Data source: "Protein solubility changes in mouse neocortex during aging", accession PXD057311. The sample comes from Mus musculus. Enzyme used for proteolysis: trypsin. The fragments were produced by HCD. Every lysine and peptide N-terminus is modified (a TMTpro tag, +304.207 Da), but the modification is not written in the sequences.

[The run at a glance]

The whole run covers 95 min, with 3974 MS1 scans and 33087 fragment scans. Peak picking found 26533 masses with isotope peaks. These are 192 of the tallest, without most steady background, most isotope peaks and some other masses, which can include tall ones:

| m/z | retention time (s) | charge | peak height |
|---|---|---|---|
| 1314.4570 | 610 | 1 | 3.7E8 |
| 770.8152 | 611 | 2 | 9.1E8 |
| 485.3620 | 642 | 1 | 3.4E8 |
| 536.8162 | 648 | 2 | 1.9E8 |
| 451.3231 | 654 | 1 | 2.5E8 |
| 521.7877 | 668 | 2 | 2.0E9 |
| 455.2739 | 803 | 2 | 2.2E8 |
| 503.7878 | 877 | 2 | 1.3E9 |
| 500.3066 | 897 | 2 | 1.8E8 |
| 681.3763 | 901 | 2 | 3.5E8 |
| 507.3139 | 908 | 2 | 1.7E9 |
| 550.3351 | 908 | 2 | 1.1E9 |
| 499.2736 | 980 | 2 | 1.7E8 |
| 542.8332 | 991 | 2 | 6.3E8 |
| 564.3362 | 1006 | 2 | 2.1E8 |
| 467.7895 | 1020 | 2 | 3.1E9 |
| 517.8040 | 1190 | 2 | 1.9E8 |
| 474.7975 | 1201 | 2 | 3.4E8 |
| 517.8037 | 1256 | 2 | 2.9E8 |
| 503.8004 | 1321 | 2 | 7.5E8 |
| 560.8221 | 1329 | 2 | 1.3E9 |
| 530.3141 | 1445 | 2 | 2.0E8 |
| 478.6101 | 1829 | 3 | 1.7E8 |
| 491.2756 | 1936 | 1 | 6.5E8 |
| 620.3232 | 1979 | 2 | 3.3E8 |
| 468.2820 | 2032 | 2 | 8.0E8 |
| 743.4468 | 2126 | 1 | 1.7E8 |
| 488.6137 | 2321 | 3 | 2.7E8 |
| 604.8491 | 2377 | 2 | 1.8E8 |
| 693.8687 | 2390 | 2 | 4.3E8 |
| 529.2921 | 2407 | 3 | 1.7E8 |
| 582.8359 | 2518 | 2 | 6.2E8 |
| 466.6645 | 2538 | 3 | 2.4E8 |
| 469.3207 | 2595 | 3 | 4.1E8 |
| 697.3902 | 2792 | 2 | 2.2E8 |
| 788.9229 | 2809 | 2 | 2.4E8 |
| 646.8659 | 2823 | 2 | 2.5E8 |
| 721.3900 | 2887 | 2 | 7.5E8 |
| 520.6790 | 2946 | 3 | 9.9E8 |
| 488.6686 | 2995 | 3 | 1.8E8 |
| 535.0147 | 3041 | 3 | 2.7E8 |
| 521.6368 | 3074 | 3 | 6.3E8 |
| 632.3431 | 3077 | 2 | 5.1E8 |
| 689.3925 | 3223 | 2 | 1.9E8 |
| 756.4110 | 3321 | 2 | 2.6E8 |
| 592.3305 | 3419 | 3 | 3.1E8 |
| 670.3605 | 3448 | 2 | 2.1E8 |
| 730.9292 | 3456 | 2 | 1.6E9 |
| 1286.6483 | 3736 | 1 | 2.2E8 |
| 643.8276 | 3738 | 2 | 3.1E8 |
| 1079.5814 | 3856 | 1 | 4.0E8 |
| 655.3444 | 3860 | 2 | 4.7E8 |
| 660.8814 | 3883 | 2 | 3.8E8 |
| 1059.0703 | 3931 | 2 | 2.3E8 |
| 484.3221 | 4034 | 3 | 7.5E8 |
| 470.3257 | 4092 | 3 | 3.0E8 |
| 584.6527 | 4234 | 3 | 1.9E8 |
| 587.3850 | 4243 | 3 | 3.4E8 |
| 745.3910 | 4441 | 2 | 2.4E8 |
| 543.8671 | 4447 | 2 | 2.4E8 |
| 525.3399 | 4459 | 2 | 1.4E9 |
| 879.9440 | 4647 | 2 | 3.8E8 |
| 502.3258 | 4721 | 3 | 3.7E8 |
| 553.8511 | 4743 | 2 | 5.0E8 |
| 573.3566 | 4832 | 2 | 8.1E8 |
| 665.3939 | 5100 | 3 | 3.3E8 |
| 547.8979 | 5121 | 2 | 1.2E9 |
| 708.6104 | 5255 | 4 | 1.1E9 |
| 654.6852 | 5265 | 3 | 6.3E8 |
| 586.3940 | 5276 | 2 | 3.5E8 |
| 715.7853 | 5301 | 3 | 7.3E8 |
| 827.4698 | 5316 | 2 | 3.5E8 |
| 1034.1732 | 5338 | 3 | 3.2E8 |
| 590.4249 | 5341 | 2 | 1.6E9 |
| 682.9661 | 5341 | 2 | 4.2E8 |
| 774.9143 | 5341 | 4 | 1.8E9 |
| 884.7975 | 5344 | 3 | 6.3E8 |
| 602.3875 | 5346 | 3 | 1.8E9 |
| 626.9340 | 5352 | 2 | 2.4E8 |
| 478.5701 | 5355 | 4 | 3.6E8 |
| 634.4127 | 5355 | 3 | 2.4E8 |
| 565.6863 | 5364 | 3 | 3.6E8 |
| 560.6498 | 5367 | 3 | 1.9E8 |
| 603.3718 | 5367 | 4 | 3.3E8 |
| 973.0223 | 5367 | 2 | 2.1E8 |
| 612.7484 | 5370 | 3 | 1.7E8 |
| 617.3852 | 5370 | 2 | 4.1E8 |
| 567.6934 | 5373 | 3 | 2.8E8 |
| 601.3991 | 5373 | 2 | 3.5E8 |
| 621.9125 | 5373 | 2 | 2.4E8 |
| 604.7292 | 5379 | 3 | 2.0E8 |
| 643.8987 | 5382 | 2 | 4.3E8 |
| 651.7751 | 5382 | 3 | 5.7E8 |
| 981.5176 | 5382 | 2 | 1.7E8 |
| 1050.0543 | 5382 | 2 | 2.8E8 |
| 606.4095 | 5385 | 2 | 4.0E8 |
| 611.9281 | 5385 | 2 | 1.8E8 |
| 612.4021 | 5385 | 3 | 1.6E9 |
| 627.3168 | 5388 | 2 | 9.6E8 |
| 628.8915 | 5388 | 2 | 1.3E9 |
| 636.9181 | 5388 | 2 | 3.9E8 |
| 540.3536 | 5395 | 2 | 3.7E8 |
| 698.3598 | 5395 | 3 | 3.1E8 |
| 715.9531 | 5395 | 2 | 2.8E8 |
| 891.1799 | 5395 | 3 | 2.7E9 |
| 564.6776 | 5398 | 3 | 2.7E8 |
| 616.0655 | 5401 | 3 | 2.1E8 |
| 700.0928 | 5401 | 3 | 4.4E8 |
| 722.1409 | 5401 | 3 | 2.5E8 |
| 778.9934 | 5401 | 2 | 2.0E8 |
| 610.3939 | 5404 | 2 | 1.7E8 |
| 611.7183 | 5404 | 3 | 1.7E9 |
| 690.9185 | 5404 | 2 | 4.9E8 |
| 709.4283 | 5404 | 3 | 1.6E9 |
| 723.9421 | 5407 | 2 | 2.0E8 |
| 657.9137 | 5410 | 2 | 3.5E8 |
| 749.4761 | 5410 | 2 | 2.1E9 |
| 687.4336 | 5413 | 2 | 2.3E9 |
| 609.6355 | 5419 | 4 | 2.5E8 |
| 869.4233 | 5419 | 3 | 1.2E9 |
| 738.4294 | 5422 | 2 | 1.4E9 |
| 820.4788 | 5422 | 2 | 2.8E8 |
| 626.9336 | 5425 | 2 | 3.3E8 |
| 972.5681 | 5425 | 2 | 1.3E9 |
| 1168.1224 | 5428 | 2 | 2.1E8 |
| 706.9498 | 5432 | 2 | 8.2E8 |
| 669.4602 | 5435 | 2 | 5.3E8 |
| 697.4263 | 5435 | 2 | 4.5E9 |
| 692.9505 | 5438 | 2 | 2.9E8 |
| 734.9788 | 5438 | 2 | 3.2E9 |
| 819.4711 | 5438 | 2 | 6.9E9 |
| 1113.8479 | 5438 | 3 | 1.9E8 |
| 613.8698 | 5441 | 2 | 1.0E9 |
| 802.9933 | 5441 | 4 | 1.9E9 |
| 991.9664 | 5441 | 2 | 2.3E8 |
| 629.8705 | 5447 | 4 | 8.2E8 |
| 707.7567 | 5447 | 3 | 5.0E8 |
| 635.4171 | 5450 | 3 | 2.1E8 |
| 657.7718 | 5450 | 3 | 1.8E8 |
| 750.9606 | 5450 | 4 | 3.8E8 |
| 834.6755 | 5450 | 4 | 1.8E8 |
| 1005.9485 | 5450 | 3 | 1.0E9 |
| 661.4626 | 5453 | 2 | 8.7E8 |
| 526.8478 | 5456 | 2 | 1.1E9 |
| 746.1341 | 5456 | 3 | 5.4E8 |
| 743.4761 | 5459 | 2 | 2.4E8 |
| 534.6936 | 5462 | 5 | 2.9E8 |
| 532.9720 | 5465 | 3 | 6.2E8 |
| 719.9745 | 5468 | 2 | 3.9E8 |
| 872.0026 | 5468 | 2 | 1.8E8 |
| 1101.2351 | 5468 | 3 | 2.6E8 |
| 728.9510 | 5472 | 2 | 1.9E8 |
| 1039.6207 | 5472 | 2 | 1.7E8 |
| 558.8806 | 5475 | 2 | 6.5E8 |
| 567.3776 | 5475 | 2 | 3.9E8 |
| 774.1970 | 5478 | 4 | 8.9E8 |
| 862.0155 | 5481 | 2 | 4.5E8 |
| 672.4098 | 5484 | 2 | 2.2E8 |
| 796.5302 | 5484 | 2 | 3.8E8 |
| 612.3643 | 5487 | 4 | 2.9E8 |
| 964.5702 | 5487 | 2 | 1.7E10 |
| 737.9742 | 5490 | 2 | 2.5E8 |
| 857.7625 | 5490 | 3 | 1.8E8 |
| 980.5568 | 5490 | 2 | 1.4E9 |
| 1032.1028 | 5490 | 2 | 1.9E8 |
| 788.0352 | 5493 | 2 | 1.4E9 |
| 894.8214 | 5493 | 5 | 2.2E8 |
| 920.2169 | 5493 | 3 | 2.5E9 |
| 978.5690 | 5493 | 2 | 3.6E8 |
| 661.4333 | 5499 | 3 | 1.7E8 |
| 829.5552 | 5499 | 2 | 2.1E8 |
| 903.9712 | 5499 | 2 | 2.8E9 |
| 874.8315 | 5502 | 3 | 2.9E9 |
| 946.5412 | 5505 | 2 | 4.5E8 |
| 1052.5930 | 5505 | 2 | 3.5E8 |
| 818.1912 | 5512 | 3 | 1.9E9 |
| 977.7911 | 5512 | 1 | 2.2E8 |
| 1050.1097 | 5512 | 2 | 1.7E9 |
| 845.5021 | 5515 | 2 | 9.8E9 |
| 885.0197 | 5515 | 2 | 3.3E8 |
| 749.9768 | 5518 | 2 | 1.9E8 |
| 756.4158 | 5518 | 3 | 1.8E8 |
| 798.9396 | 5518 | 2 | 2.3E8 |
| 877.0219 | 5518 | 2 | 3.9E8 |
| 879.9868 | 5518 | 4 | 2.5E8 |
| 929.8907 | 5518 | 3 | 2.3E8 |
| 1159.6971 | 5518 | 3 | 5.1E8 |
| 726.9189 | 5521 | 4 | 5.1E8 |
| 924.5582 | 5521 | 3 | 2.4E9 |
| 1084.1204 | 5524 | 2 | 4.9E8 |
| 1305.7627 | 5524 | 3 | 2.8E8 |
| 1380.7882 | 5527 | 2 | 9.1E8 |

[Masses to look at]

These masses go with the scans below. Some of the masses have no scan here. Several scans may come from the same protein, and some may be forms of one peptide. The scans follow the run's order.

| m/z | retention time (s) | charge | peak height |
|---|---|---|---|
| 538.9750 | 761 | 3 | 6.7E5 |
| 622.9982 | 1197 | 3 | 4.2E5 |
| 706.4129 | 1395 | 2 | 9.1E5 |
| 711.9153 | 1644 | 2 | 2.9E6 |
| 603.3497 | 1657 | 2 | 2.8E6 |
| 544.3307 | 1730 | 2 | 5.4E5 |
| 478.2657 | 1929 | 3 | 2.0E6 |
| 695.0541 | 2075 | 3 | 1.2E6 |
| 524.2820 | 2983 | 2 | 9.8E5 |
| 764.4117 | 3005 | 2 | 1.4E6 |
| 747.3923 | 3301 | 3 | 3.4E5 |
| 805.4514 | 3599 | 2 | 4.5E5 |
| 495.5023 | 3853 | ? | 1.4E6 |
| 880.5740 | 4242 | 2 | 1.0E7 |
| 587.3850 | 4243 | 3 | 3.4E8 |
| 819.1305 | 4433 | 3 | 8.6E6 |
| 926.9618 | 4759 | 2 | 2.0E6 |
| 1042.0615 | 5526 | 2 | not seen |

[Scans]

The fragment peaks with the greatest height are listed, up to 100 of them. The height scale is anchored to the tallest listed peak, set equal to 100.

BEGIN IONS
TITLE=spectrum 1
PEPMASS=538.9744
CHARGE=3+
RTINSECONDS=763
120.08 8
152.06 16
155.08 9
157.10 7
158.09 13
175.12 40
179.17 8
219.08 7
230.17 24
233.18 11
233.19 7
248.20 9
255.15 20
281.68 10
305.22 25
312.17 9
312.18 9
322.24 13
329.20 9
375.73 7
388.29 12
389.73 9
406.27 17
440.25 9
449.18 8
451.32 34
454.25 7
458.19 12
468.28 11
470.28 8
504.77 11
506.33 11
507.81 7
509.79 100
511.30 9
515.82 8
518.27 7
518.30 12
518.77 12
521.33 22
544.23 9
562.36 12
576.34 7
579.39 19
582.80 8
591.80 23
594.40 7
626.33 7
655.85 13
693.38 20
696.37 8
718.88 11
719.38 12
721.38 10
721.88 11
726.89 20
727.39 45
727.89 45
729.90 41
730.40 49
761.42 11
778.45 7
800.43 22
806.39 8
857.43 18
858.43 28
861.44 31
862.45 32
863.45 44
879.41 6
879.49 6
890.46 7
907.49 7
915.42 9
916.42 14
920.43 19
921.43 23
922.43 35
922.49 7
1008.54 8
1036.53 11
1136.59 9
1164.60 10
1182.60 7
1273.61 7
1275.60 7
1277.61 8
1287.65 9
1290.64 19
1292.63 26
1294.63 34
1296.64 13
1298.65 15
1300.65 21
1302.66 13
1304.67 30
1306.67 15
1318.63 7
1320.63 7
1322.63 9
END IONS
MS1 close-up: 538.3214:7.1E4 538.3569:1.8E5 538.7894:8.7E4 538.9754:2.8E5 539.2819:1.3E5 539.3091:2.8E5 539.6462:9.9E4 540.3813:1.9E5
Best hit: TRESEEQK - 85% or none of these - 15%
Identified fragments: {"y1": 451.32, "intact tag": 305.22, "y2": 579.39, "b1": 406.27, "y2-NH3": 562.36, "b6 2+": 518.77, "b4-NH3": 761.42, "b6": 1036.53, "y2-NH3 2+": 281.68, "b7": 1164.60, "b4 2+": 389.73, "a7": 1136.59, "b7 2+": 582.80, "a6": 1008.54, "b5-NH3": 890.46, "b4": 778.45, "b5": 907.49, "y6-H2O 2+": 518.27, "b5 2+": 454.25, "a5": 879.49}

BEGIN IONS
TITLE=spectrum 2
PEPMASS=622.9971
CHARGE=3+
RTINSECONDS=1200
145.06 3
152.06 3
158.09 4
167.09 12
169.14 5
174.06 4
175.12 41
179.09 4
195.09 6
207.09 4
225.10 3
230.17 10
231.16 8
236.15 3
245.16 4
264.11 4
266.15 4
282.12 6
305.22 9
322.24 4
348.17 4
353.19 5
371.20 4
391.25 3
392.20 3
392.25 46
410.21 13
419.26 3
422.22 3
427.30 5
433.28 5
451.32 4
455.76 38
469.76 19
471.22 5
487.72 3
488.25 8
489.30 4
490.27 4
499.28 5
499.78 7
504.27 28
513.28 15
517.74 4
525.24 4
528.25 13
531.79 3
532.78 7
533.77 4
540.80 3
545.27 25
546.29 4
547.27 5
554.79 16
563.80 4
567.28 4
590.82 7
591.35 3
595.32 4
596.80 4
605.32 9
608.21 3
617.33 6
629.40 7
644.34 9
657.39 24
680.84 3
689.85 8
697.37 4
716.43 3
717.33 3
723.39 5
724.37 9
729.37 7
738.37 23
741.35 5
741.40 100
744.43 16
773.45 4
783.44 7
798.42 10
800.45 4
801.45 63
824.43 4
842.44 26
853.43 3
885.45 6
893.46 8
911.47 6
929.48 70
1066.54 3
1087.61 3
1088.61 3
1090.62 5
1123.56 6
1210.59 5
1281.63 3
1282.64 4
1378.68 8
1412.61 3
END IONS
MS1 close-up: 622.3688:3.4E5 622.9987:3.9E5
Best hit: SPPASGHSTPVGPTDR - 99%
Identified fragments: {"y7": 741.40, "y9": 929.48, "b6": 801.45, "b1": 392.25, "y1": 175.12, "b8-H2O 2+": 504.27, "y8": 842.44, "y5": 545.27, "b4": 657.39, "y15 2+": 738.37, "b7 2+": 469.76, "b5": 744.43, "b9-H2O 2+": 554.79, "b8 2+": 513.28, "y5-NH3": 528.25, "PPASG internal": 410.21, "GH-CO internal": 167.09, "intact tag": 305.22, "y6": 644.34, "y7-NH3": 724.37, "y4": 488.25, "y14": 1378.68, "y14 2+": 689.85, "b6-H2O": 783.44, "y15-H2O 2+": 729.37, "a4": 629.40, "y9-H2O": 911.47, "y11": 1123.56, "GH internal": 195.09, "SGH internal": 282.12, "PPAS internal": 353.19, "y12": 1210.59, "PPASGH internal": 547.27, "y7-H2O": 723.39, "y4-NH3": 471.22, "PPA internal": 266.15, "HS-H2O internal": 207.09, "y1-NH3": 158.09, "b9 2+": 563.80, "b2": 489.30, "y13 13C": 1282.64, "a6": 773.45, "PVGPTD internal": 567.28, "y7 2+": 371.20, "y8-H2O": 824.43, "SGH-H2O internal": 264.11, "y12-H2O 2+": 596.80, "y10 2+": 533.77, "a5": 716.43, "SG internal": 145.06, "y13": 1281.63, "HS internal": 225.10, "y14-H2O 2+": 680.84, "y10": 1066.54}

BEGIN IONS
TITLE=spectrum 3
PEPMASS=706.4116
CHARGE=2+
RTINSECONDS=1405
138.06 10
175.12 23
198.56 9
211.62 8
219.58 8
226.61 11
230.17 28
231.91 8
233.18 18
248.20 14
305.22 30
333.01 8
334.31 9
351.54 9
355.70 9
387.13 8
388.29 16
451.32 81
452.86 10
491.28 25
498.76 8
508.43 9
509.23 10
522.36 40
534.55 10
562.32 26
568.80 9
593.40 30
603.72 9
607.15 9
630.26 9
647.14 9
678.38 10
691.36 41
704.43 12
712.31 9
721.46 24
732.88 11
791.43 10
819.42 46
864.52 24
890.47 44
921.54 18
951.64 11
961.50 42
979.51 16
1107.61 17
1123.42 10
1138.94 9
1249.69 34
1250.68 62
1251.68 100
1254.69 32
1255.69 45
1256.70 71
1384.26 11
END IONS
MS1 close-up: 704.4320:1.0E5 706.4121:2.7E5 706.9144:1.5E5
Best hit: GEAEQAAK - 99%
Identified fragments: {"y1": 451.32, "b5": 819.42, "b6": 890.47, "b7": 961.50, "b4": 691.36, "y2": 522.36, "y3": 593.40, "intact tag": 305.22, "b3": 562.32, "b2": 491.28, "y4": 721.46, "y6": 921.54, "y4-NH3": 704.43, "a5": 791.43}

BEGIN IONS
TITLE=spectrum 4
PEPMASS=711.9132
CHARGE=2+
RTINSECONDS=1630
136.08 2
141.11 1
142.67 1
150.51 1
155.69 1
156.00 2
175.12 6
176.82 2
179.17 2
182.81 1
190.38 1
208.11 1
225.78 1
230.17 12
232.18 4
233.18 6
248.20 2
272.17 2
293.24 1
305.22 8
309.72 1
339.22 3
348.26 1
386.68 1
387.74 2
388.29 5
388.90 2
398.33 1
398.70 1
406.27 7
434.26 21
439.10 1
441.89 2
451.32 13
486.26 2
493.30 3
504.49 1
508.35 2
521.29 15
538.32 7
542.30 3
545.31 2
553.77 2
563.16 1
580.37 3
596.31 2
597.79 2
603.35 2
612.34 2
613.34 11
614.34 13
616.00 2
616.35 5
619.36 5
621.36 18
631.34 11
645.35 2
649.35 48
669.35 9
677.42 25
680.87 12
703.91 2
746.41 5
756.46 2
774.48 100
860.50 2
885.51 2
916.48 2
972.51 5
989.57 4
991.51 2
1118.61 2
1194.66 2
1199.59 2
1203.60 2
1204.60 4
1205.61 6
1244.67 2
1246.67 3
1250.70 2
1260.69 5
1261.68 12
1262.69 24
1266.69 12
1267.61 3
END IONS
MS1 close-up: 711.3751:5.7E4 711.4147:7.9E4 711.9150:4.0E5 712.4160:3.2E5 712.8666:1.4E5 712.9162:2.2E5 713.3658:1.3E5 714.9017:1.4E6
Best hit: ESQPPEK - 99%
Identified fragments: {"y4": 774.48, "b3": 649.35, "y3": 677.42, "b1": 434.26, "a3": 621.36, "b2": 521.29, "y1": 451.32, "b3-H2O": 631.34, "intact tag": 305.22, "a1": 406.27, "b4": 746.41, "b6": 972.51, "y6": 989.57, "y2": 580.37, "a2": 493.30, "y4 2+": 387.74, "y5-NH3": 885.51, "y4-H2O": 756.46}

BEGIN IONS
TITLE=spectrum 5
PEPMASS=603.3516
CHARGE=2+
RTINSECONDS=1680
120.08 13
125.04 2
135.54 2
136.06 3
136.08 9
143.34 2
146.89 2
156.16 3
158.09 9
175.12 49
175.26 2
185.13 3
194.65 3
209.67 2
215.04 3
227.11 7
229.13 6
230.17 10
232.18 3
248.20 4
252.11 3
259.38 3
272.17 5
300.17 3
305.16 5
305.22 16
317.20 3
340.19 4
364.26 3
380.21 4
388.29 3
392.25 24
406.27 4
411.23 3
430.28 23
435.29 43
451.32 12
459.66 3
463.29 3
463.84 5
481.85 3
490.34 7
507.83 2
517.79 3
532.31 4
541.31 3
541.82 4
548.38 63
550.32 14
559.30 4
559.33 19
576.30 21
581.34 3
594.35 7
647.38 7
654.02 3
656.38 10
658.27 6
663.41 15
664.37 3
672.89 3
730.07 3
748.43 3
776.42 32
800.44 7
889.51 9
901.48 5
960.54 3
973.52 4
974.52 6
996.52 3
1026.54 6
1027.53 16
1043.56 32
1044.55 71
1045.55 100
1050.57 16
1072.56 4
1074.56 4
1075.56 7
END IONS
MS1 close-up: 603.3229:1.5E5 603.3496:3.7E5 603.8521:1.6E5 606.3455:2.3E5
Best hit: TGSPELAAR - 99%
Identified fragments: {"y1": 175.12, "a2": 435.29, "b5": 776.42, "y4": 430.28, "y5": 559.33, "intact tag": 305.22, "b3": 550.32, "y6": 656.38, "b6": 889.51, "y1-NH3": 158.09, "y8": 800.44, "parent-H2O 2+": 594.35, "b4": 647.38, "y2-NH3": 229.13, "b1": 406.27, "b3-H2O": 532.31, "PEL internal": 340.19, "b7": 960.54, "a5": 748.43, "y3": 317.20, "y3-NH3": 300.17, "PELA internal": 411.23, "b2": 463.29, "y5-H2O": 541.31}

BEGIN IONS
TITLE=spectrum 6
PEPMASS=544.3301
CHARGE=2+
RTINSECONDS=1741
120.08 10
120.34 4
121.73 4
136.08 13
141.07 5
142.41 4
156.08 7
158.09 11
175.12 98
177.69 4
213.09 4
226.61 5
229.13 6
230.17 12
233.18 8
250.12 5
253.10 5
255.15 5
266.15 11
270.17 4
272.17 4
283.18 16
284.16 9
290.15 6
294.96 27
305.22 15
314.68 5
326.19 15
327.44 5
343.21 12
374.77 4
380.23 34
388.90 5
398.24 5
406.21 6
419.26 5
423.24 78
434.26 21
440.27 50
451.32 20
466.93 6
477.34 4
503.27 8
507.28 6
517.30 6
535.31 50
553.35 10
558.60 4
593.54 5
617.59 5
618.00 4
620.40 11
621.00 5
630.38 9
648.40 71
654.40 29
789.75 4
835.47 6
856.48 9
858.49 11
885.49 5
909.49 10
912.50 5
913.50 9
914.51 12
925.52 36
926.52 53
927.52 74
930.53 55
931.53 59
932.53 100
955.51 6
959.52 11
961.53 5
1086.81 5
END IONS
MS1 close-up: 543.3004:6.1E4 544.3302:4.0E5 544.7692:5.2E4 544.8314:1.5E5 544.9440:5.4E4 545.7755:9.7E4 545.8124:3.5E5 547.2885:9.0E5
Best hit: ETLPPAR - 95%
Identified fragments: {"y1": 175.12, "y4-NH3": 423.24, "b3": 648.40, "b2": 535.31, "y4": 440.27, "y6": 654.40, "b1": 434.26, "y3-NH3": 326.19, "intact tag": 305.22, "y3": 343.21, "y1-NH3": 158.09, "PPA internal": 266.15, "a3": 620.40, "y5": 553.35, "b3-H2O": 630.38, "y2-NH3": 229.13, "b2-H2O": 517.30}

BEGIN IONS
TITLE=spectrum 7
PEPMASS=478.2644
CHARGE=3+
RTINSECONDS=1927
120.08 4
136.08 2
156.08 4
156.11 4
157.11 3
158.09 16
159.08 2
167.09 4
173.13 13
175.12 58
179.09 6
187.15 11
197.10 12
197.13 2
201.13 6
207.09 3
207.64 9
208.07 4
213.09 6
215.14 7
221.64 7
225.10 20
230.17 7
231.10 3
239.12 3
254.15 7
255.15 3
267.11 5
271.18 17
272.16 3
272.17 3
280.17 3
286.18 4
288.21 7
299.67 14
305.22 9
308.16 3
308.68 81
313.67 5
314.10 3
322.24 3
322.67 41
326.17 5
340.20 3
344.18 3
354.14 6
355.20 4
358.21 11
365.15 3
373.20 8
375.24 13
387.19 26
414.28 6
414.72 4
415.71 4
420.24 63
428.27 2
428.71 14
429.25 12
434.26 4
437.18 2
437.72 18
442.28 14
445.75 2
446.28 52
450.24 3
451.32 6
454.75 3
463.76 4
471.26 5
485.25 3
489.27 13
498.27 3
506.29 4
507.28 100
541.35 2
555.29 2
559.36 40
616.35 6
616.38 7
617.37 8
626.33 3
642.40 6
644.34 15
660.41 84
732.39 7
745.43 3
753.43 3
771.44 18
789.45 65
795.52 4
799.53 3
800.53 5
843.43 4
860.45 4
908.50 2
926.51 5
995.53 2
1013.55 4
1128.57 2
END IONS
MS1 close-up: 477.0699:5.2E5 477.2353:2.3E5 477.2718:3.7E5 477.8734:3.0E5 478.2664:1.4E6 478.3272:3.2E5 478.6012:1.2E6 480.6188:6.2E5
Best hit: DSHETIASLR - 99%
Identified fragments: {"b2": 507.28, "y6": 660.41, "y7": 789.45, "b1": 420.24, "y1": 175.12, "y4": 446.28, "b3 2+": 322.67, "y5": 559.36, "b4 2+": 387.19, "SH internal": 225.10, "y7-H2O": 771.44, "b5 2+": 437.72, "y2-NH3": 271.18, "y1-NH3": 158.09, "b3": 644.34, "b5-H2O 2+": 428.71, "b2-H2O": 489.27, "SL-CO internal": 173.13, "y3": 375.24, "y4-NH3": 429.25, "SH-CO internal": 197.10, "TI-CO internal": 187.15, "y3-NH3": 358.21, "intact tag": 305.22, "IAS-H2O internal": 254.15, "TI internal": 215.14, "y2": 288.21, "SL internal": 201.13, "ET-H2O internal": 213.09, "SHE internal": 354.14, "a3": 616.35, "y6-H2O": 642.40, "ETI-H2O internal": 326.17, "b3-H2O 2+": 313.67, "HE internal": 267.11, "y8": 926.51, "y8 2+": 463.76, "y9": 1013.55, "TIA internal": 286.18, "ET internal": 231.10, "SH-H2O internal": 207.09, "ETI internal": 344.18, "b3-H2O": 626.33, "HE-CO internal": 239.12, "y9-H2O 2+": 498.27, "b6-H2O 2+": 485.25, "y8-H2O 2+": 454.75, "y1-H2O": 157.11, "IAS internal": 272.16, "y4-H2O": 428.27, "AS internal": 159.08, "y9-H2O": 995.53, "y5-H2O": 541.35, "TI-H2O internal": 197.13, "y8-H2O": 908.50}

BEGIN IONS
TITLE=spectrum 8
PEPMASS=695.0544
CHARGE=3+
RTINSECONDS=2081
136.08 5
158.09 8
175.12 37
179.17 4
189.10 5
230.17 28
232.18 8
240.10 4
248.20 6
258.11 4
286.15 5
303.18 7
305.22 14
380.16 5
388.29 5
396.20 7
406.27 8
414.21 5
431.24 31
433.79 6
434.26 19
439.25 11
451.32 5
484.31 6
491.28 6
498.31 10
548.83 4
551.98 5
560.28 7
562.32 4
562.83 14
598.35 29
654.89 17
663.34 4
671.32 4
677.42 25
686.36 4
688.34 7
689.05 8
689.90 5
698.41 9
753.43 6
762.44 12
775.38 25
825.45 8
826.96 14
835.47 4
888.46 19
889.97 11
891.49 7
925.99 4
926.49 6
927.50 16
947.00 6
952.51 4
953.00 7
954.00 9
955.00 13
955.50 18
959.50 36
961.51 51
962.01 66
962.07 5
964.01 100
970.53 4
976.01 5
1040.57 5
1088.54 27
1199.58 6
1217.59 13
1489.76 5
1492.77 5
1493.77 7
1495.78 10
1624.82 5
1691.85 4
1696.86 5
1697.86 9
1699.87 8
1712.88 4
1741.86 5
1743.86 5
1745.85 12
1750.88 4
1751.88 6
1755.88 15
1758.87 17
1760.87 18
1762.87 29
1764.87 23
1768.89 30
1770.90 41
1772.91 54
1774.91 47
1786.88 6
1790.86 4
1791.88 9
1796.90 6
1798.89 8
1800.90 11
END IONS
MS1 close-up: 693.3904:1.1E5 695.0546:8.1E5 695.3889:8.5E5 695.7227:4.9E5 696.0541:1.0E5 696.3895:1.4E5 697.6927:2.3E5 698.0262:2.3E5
Best hit: EKEEALSQEQQR - 99%
Identified fragments: {"y1": 175.12, "y8": 959.50, "y3": 431.24, "b5 2+": 598.35, "y9": 1088.54, "y6": 775.38, "y7": 888.46, "b1": 434.26, "b6 2+": 654.89, "intact tag": 305.22, "b9 2+": 826.96, "b4 2+": 562.83, "y10": 1217.59, "b8 2+": 762.44, "b3 2+": 498.31, "b7 2+": 698.41, "y11 2+": 825.45, "y1-NH3": 158.09, "parent-H2O 3+": 689.05, "a1": 406.27, "y5": 688.34, "y4": 560.28, "y2": 303.18, "y10-H2O": 1199.58, "b8-H2O 2+": 753.43, "b2 2+": 433.79, "y2-NH3": 286.15, "y3-NH3": 414.21, "y5-NH3": 671.32}

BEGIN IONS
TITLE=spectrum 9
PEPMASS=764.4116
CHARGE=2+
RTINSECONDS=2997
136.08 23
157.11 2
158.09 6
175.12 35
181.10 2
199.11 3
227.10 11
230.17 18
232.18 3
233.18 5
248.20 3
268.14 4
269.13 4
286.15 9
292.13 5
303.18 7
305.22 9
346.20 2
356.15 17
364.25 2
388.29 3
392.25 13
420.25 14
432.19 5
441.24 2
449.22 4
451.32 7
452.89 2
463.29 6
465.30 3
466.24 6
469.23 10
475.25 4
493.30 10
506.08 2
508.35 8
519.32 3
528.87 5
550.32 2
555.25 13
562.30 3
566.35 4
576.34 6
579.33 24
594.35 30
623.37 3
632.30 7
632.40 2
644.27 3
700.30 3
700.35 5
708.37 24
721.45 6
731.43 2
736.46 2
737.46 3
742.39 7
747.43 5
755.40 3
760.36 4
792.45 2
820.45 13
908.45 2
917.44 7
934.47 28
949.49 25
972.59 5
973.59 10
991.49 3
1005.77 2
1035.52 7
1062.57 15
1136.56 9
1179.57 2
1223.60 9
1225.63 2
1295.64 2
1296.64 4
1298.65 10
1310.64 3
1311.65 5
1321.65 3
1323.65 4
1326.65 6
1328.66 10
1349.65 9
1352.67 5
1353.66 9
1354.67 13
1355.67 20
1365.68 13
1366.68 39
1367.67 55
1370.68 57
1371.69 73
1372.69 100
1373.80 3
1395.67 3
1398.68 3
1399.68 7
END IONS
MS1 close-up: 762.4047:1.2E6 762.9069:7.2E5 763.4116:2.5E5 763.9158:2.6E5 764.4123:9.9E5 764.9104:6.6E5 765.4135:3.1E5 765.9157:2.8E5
Best hit: STTPEELYQR - 99%
Identified fragments: {"y1": 175.12, "b3": 594.35, "y7": 934.47, "b6": 949.49, "y5": 708.37, "y4": 579.33, "imm(Y)": 136.08, "PEE internal": 356.15, "b7": 1062.57, "b1": 392.25, "b5": 820.45, "b2": 493.30, "PEEL internal": 469.23, "y9": 1136.56, "y2-NH3": 286.15, "intact tag": 305.22, "y7-NH3": 917.44, "y8": 1035.52, "PEELY internal": 632.30, "y2": 303.18, "y3": 466.24, "b3-H2O": 576.34, "y1-NH3": 158.09, "a3": 566.35, "y3-NH3": 449.22, "PEELYQ internal": 760.36, "a2": 465.30, "parent-H2O 2+": 755.40, "y4-NH3": 562.30, "b8": 1225.63, "y1-H2O": 157.11, "a5": 792.45, "a1": 364.25}

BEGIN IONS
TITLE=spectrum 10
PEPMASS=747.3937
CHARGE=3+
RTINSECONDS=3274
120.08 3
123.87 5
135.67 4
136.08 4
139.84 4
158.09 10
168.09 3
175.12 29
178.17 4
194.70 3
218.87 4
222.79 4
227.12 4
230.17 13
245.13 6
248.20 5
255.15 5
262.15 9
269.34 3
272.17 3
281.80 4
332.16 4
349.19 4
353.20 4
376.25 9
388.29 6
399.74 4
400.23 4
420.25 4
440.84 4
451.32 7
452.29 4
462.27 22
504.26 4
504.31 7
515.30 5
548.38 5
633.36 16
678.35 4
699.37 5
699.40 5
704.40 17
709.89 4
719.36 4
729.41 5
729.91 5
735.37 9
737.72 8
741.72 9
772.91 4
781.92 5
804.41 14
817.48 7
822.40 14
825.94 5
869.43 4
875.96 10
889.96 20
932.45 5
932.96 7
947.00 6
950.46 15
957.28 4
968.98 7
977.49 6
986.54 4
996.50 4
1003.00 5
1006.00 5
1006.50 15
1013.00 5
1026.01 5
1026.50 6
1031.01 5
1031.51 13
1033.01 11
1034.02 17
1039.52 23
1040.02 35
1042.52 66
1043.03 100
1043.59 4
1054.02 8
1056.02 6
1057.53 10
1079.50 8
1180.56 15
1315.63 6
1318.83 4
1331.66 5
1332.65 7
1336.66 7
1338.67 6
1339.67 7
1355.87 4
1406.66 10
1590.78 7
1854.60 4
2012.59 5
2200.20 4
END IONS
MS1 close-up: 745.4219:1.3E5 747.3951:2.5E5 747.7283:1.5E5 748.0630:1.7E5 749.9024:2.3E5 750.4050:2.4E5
Best hit: AQEALSRTEQSGSELSSR - 99%
Identified fragments: {"y1": 175.12, "y4": 462.27, "b14 2+": 889.96, "b4": 704.40, "b3": 633.36, "y9": 950.46, "y11": 1180.56, "y15 2+": 804.41, "y8": 822.40, "y13-NH3": 1406.66, "y1-NH3": 158.09, "parent-NH3 3+": 741.72, "y7": 735.37, "y2": 262.15, "b1": 376.25, "y10": 1079.50, "y17 2+": 932.96, "b2": 504.31, "y12": 1336.66, "y15-NH3": 1590.78, "b5": 817.48, "y2-NH3": 245.13, "y9-H2O": 932.45, "b12 2+": 781.92, "y3-NH3": 332.16, "y3": 349.19, "b7-NH3": 1043.59, "b10 2+": 709.89, "b12-H2O 2+": 772.91, "y6": 678.35}

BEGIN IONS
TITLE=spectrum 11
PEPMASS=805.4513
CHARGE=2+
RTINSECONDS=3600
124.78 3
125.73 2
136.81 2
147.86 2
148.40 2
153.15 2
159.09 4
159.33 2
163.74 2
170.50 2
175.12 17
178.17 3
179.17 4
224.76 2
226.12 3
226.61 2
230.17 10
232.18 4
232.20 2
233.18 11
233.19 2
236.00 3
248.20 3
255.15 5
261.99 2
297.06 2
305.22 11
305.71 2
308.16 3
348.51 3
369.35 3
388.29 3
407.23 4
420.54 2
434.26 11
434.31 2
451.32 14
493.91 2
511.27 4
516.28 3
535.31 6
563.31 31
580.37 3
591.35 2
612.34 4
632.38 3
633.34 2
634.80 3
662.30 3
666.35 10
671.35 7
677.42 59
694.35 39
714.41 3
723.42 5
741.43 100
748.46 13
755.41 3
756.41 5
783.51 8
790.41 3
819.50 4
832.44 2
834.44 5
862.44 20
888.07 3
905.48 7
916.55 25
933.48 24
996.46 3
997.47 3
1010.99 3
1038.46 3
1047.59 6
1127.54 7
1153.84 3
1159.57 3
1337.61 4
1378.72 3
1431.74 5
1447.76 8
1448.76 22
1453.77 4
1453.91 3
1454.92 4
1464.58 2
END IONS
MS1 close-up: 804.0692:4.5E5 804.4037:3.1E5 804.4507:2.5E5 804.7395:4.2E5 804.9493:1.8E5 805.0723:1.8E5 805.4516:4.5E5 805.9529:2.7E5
Best hit: EEMPAAPEK - 99%
Identified fragments: {"y3": 677.42, "b3": 694.35, "b2": 563.31, "y6": 916.55, "b6": 933.48, "b5": 862.44, "y1": 451.32, "y4": 748.46, "intact tag": 305.22, "b1": 434.26, "a3": 666.35, "a6": 905.48, "a2": 535.31, "y7": 1047.59, "a5": 834.44, "y5": 819.50, "b8": 1159.57, "y2": 580.37}

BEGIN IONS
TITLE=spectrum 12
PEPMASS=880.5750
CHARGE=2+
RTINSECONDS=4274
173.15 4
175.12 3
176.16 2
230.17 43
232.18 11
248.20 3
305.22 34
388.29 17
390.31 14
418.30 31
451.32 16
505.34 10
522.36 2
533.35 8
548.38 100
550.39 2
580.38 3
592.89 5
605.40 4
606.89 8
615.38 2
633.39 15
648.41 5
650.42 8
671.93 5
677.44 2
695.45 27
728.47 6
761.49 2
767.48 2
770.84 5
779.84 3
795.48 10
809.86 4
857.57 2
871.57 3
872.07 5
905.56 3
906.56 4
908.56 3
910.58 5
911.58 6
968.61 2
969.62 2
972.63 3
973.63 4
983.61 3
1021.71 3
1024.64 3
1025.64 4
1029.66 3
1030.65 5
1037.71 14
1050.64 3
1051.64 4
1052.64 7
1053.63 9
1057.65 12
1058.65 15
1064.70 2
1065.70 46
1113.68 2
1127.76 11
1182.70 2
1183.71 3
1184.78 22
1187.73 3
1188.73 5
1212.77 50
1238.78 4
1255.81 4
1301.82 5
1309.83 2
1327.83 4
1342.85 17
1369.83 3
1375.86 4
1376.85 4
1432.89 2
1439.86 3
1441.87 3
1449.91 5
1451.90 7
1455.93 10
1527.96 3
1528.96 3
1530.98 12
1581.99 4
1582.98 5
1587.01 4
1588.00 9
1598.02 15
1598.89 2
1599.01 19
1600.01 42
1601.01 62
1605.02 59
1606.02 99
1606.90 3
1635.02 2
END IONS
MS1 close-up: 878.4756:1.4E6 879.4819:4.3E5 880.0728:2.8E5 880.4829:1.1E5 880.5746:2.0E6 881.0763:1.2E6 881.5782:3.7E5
Best hit: LSQKFPK - 99%
Identified fragments: {"y2": 548.38, "b5": 1212.77, "b4": 1065.70, "intact tag": 305.22, "b1": 418.30, "y3": 695.45, "a5": 1184.78, "y6": 1342.85, "y1": 451.32, "b3": 633.39, "a1": 390.31, "a4": 1037.71, "y4": 1127.76, "b2": 505.34, "SQKF internal": 795.48, "b5 2+": 606.89, "b4 2+": 533.35, "SQK internal": 648.41, "parent-NH3 2+": 872.07, "y6 2+": 671.93, "y5": 1255.81, "a3": 605.40, "y5-NH3": 1238.78, "parent-H2O 2+": 871.57, "y3-H2O": 677.44, "b3-H2O": 615.38, "b6": 1309.83}

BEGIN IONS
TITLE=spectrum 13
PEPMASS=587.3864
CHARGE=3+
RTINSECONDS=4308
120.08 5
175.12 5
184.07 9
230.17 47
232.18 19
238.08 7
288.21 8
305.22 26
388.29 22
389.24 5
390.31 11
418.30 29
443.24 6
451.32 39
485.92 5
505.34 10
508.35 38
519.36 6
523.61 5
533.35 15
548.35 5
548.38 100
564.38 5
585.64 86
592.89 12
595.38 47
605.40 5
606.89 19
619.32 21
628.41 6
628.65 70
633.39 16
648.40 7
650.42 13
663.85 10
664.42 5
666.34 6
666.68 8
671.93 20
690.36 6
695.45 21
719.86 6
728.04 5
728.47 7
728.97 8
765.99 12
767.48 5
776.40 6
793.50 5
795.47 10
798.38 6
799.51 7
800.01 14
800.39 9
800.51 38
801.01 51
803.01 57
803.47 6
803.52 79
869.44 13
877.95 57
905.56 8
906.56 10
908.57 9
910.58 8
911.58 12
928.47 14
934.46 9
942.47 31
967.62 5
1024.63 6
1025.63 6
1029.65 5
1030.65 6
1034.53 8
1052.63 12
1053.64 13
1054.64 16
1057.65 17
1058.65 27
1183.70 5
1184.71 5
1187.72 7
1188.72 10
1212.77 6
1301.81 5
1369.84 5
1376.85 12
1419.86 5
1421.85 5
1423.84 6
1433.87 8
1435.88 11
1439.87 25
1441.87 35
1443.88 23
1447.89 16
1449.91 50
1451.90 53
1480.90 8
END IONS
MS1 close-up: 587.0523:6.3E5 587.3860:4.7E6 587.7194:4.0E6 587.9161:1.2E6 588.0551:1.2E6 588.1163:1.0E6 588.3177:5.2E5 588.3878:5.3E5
Same neutral mass as scan 12, at another charge. The peaks in common include scan 12's b3, b4 2+, b5, b5 2+, y1, y2, y3 and y6 2+.
Best hit: LSQKFPK - 99%
Identified fragments: {"y2": 548.38, "y1": 451.32, "b1": 418.30, "intact tag": 305.22, "y3": 695.45, "y6 2+": 671.93, "b5 2+": 606.89, "b3": 633.39, "b4 2+": 533.35, "a1": 390.31, "b2": 505.34, "y5 2+": 628.41, "b5": 1212.77, "a3": 605.40, "y4 2+": 564.38, "imm(F)": 120.08}

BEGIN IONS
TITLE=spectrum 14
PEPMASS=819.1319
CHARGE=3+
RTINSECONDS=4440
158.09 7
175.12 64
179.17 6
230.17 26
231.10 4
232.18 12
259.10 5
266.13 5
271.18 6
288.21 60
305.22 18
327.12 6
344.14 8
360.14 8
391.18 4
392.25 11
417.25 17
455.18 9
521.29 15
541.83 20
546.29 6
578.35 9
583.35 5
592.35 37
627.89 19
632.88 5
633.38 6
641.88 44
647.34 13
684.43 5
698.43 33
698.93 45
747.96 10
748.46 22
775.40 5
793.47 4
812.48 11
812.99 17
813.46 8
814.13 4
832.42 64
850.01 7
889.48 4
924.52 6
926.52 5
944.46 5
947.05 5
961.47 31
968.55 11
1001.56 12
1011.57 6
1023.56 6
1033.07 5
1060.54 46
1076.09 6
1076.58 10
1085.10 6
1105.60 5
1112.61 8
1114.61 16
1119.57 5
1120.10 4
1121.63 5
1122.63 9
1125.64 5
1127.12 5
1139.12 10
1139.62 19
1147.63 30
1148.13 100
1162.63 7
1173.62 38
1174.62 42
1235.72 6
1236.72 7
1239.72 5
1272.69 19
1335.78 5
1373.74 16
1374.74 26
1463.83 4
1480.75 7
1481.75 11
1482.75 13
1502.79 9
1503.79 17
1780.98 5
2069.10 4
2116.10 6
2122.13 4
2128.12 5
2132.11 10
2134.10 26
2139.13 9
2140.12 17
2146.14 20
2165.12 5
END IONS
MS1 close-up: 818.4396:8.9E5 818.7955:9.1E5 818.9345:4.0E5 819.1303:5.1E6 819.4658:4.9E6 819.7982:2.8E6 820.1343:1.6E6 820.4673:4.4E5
Best hit: SEKETVIVEGQTEEIR - 99%
Identified fragments: {"y1": 175.12, "y7": 832.42, "y2": 288.21, "y9": 1060.54, "b7 2+ 13C": 698.93, "b6 2+": 641.88, "y10 13C": 1174.62, "y10": 1173.62, "b5 2+": 592.35, "b7 2+": 698.43, "y8": 961.47, "y12 13C": 1374.74, "b4 2+": 541.83, "y11": 1272.69, "intact tag": 305.22, "b9 2+ 13C": 812.99, "y3": 417.25, "y12": 1373.74, "b2": 521.29, "y5": 647.34, "b1": 392.25, "b9 2+": 812.48, "b8 2+": 747.96, "y13": 1502.79, "TEE internal": 360.14, "y1-NH3": 158.09, "b6-H2O 2+ 13C": 633.38, "y2-NH3": 271.18, "y15-H2O 2+": 1023.56, "y4": 546.29, "b6-H2O 2+": 632.88, "b5-H2O 2+": 583.35, "EE internal": 259.10, "y6": 775.40, "ET internal": 231.10}

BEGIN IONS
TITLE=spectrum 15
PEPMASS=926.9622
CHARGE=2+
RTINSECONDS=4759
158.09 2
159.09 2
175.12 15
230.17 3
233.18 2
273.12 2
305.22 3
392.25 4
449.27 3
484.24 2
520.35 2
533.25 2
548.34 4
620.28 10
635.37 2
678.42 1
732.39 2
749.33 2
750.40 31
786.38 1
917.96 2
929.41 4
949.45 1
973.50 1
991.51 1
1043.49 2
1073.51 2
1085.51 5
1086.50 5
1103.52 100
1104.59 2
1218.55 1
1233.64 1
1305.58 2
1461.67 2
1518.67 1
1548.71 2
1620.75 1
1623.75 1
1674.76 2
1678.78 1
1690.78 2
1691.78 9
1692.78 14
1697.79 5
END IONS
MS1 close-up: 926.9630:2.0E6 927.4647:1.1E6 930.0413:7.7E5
Best hit: SGVSDPGSLESGWDR - 99%
Identified fragments: {"y10": 1103.52, "b5": 750.40, "y1": 175.12, "y5": 620.28, "y10-NH3": 1086.50, "y10-H2O": 1085.51, "b3": 548.34, "b1": 392.25, "b2": 449.27, "intact tag": 305.22, "a3": 520.35, "y2-NH3": 273.12, "imm(W)": 159.09, "parent-H2O 2+": 917.96, "b4": 635.37, "b5-H2O": 732.39, "PGSLE internal": 484.24, "y6": 749.33, "y12": 1305.58, "y4": 533.25, "y14": 1461.67, "b9": 1104.59, "y1-NH3": 158.09, "y11": 1218.55, "b8": 991.51, "b10": 1233.64, "b8-H2O": 973.50, "y8": 949.45}

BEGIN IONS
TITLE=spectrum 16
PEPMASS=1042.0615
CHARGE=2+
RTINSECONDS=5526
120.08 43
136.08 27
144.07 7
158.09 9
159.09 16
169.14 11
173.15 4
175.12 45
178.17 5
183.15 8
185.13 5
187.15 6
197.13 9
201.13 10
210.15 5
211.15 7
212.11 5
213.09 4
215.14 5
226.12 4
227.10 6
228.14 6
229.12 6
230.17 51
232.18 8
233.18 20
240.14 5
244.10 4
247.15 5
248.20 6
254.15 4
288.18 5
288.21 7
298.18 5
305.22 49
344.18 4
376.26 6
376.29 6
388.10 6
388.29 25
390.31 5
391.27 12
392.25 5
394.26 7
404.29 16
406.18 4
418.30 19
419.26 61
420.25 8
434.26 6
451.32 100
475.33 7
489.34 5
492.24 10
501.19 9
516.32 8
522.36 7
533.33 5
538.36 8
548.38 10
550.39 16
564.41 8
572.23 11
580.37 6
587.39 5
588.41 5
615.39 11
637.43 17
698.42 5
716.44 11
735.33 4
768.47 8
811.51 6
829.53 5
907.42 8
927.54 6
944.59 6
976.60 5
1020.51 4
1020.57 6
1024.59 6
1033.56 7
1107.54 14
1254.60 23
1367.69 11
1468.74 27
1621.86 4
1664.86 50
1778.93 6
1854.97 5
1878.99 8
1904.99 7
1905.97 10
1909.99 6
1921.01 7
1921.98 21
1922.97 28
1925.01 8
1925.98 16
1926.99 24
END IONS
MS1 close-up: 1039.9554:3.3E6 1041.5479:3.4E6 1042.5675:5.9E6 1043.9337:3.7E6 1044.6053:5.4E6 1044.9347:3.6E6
Best hit: NPVTIFSLATNEMWR - 99%
Identified fragments: {"b1": 419.26, "y14": 1664.86, "intact tag": 305.22, "y1": 175.12, "imm(F)": 120.08, "y12": 1468.74, "y10": 1254.60, "imm(W)": 159.09, "y9": 1107.54, "a1": 391.27, "y11": 1367.69, "b4": 716.44, "b3": 615.39, "y3": 492.24, "y1-NH3": 158.09, "b2": 516.32, "y7": 907.42, "parent-NH3 2+": 1033.56, "b5-H2O": 811.51, "a3": 587.39, "b5": 829.53, "PVT internal": 298.18, "b4-H2O": 698.42, "y2-NH3": 344.18, "y5": 735.33, "y8": 1020.51}

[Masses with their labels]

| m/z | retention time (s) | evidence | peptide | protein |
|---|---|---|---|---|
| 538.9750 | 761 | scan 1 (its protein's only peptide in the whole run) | TRESEEQK | Glud1 (rests on one peptide) |
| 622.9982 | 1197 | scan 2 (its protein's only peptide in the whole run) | SPPASGHSTPVGPTDR | Ssh3 (rests on one peptide) |
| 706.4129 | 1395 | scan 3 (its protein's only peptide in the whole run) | GEAEQAAK | Il1rap (rests on one peptide) |
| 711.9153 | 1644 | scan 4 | ESQPPEK | Nefh |
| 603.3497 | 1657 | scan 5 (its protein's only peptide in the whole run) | TGSPELAAR | Igsf9b (rests on one peptide) |
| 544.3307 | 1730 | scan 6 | ETLPPAR | Cabp1 |
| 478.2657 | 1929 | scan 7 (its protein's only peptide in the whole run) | DSHETIASLR | Kifc3 (rests on one peptide) |
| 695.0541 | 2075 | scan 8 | EKEEALSQEQQR | Hip1r |
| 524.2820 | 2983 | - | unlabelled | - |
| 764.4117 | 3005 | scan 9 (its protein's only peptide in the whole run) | STTPEELYQR | Nbas (rests on one peptide) |
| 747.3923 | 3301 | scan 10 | AQEALSRTEQSGSELSSR | Hip1r |
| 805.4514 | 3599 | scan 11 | EEMPAAPEK | Nefh |
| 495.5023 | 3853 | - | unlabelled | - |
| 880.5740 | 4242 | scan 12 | LSQKFPK | ALB of Bos taurus, a contaminant |
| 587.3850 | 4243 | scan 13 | LSQKFPK | ALB of Bos taurus, a contaminant |
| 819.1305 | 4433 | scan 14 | SEKETVIVEGQTEEIR | Nefh |
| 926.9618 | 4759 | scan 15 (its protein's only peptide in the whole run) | SGVSDPGSLESGWDR | Timmdc1 (rests on one peptide) |
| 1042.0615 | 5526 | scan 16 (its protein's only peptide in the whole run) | NPVTIFSLATNEMWR | Ssbp1 (rests on one peptide) |

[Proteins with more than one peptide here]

- Scans 4, 11 and 14: 3 peptides of Neurofilament heavy polypeptide (Nefh, P19246). These scans cover residues 448-463, 1012-1020 and 1073-1079 of its 1090 residues.
- Scans 8 and 10: 2 peptides of Huntingtin-interacting protein 1-related protein (Hip1r, Q9JKY5). These scans cover residues 531-548 and 579-590 of its 1068 residues.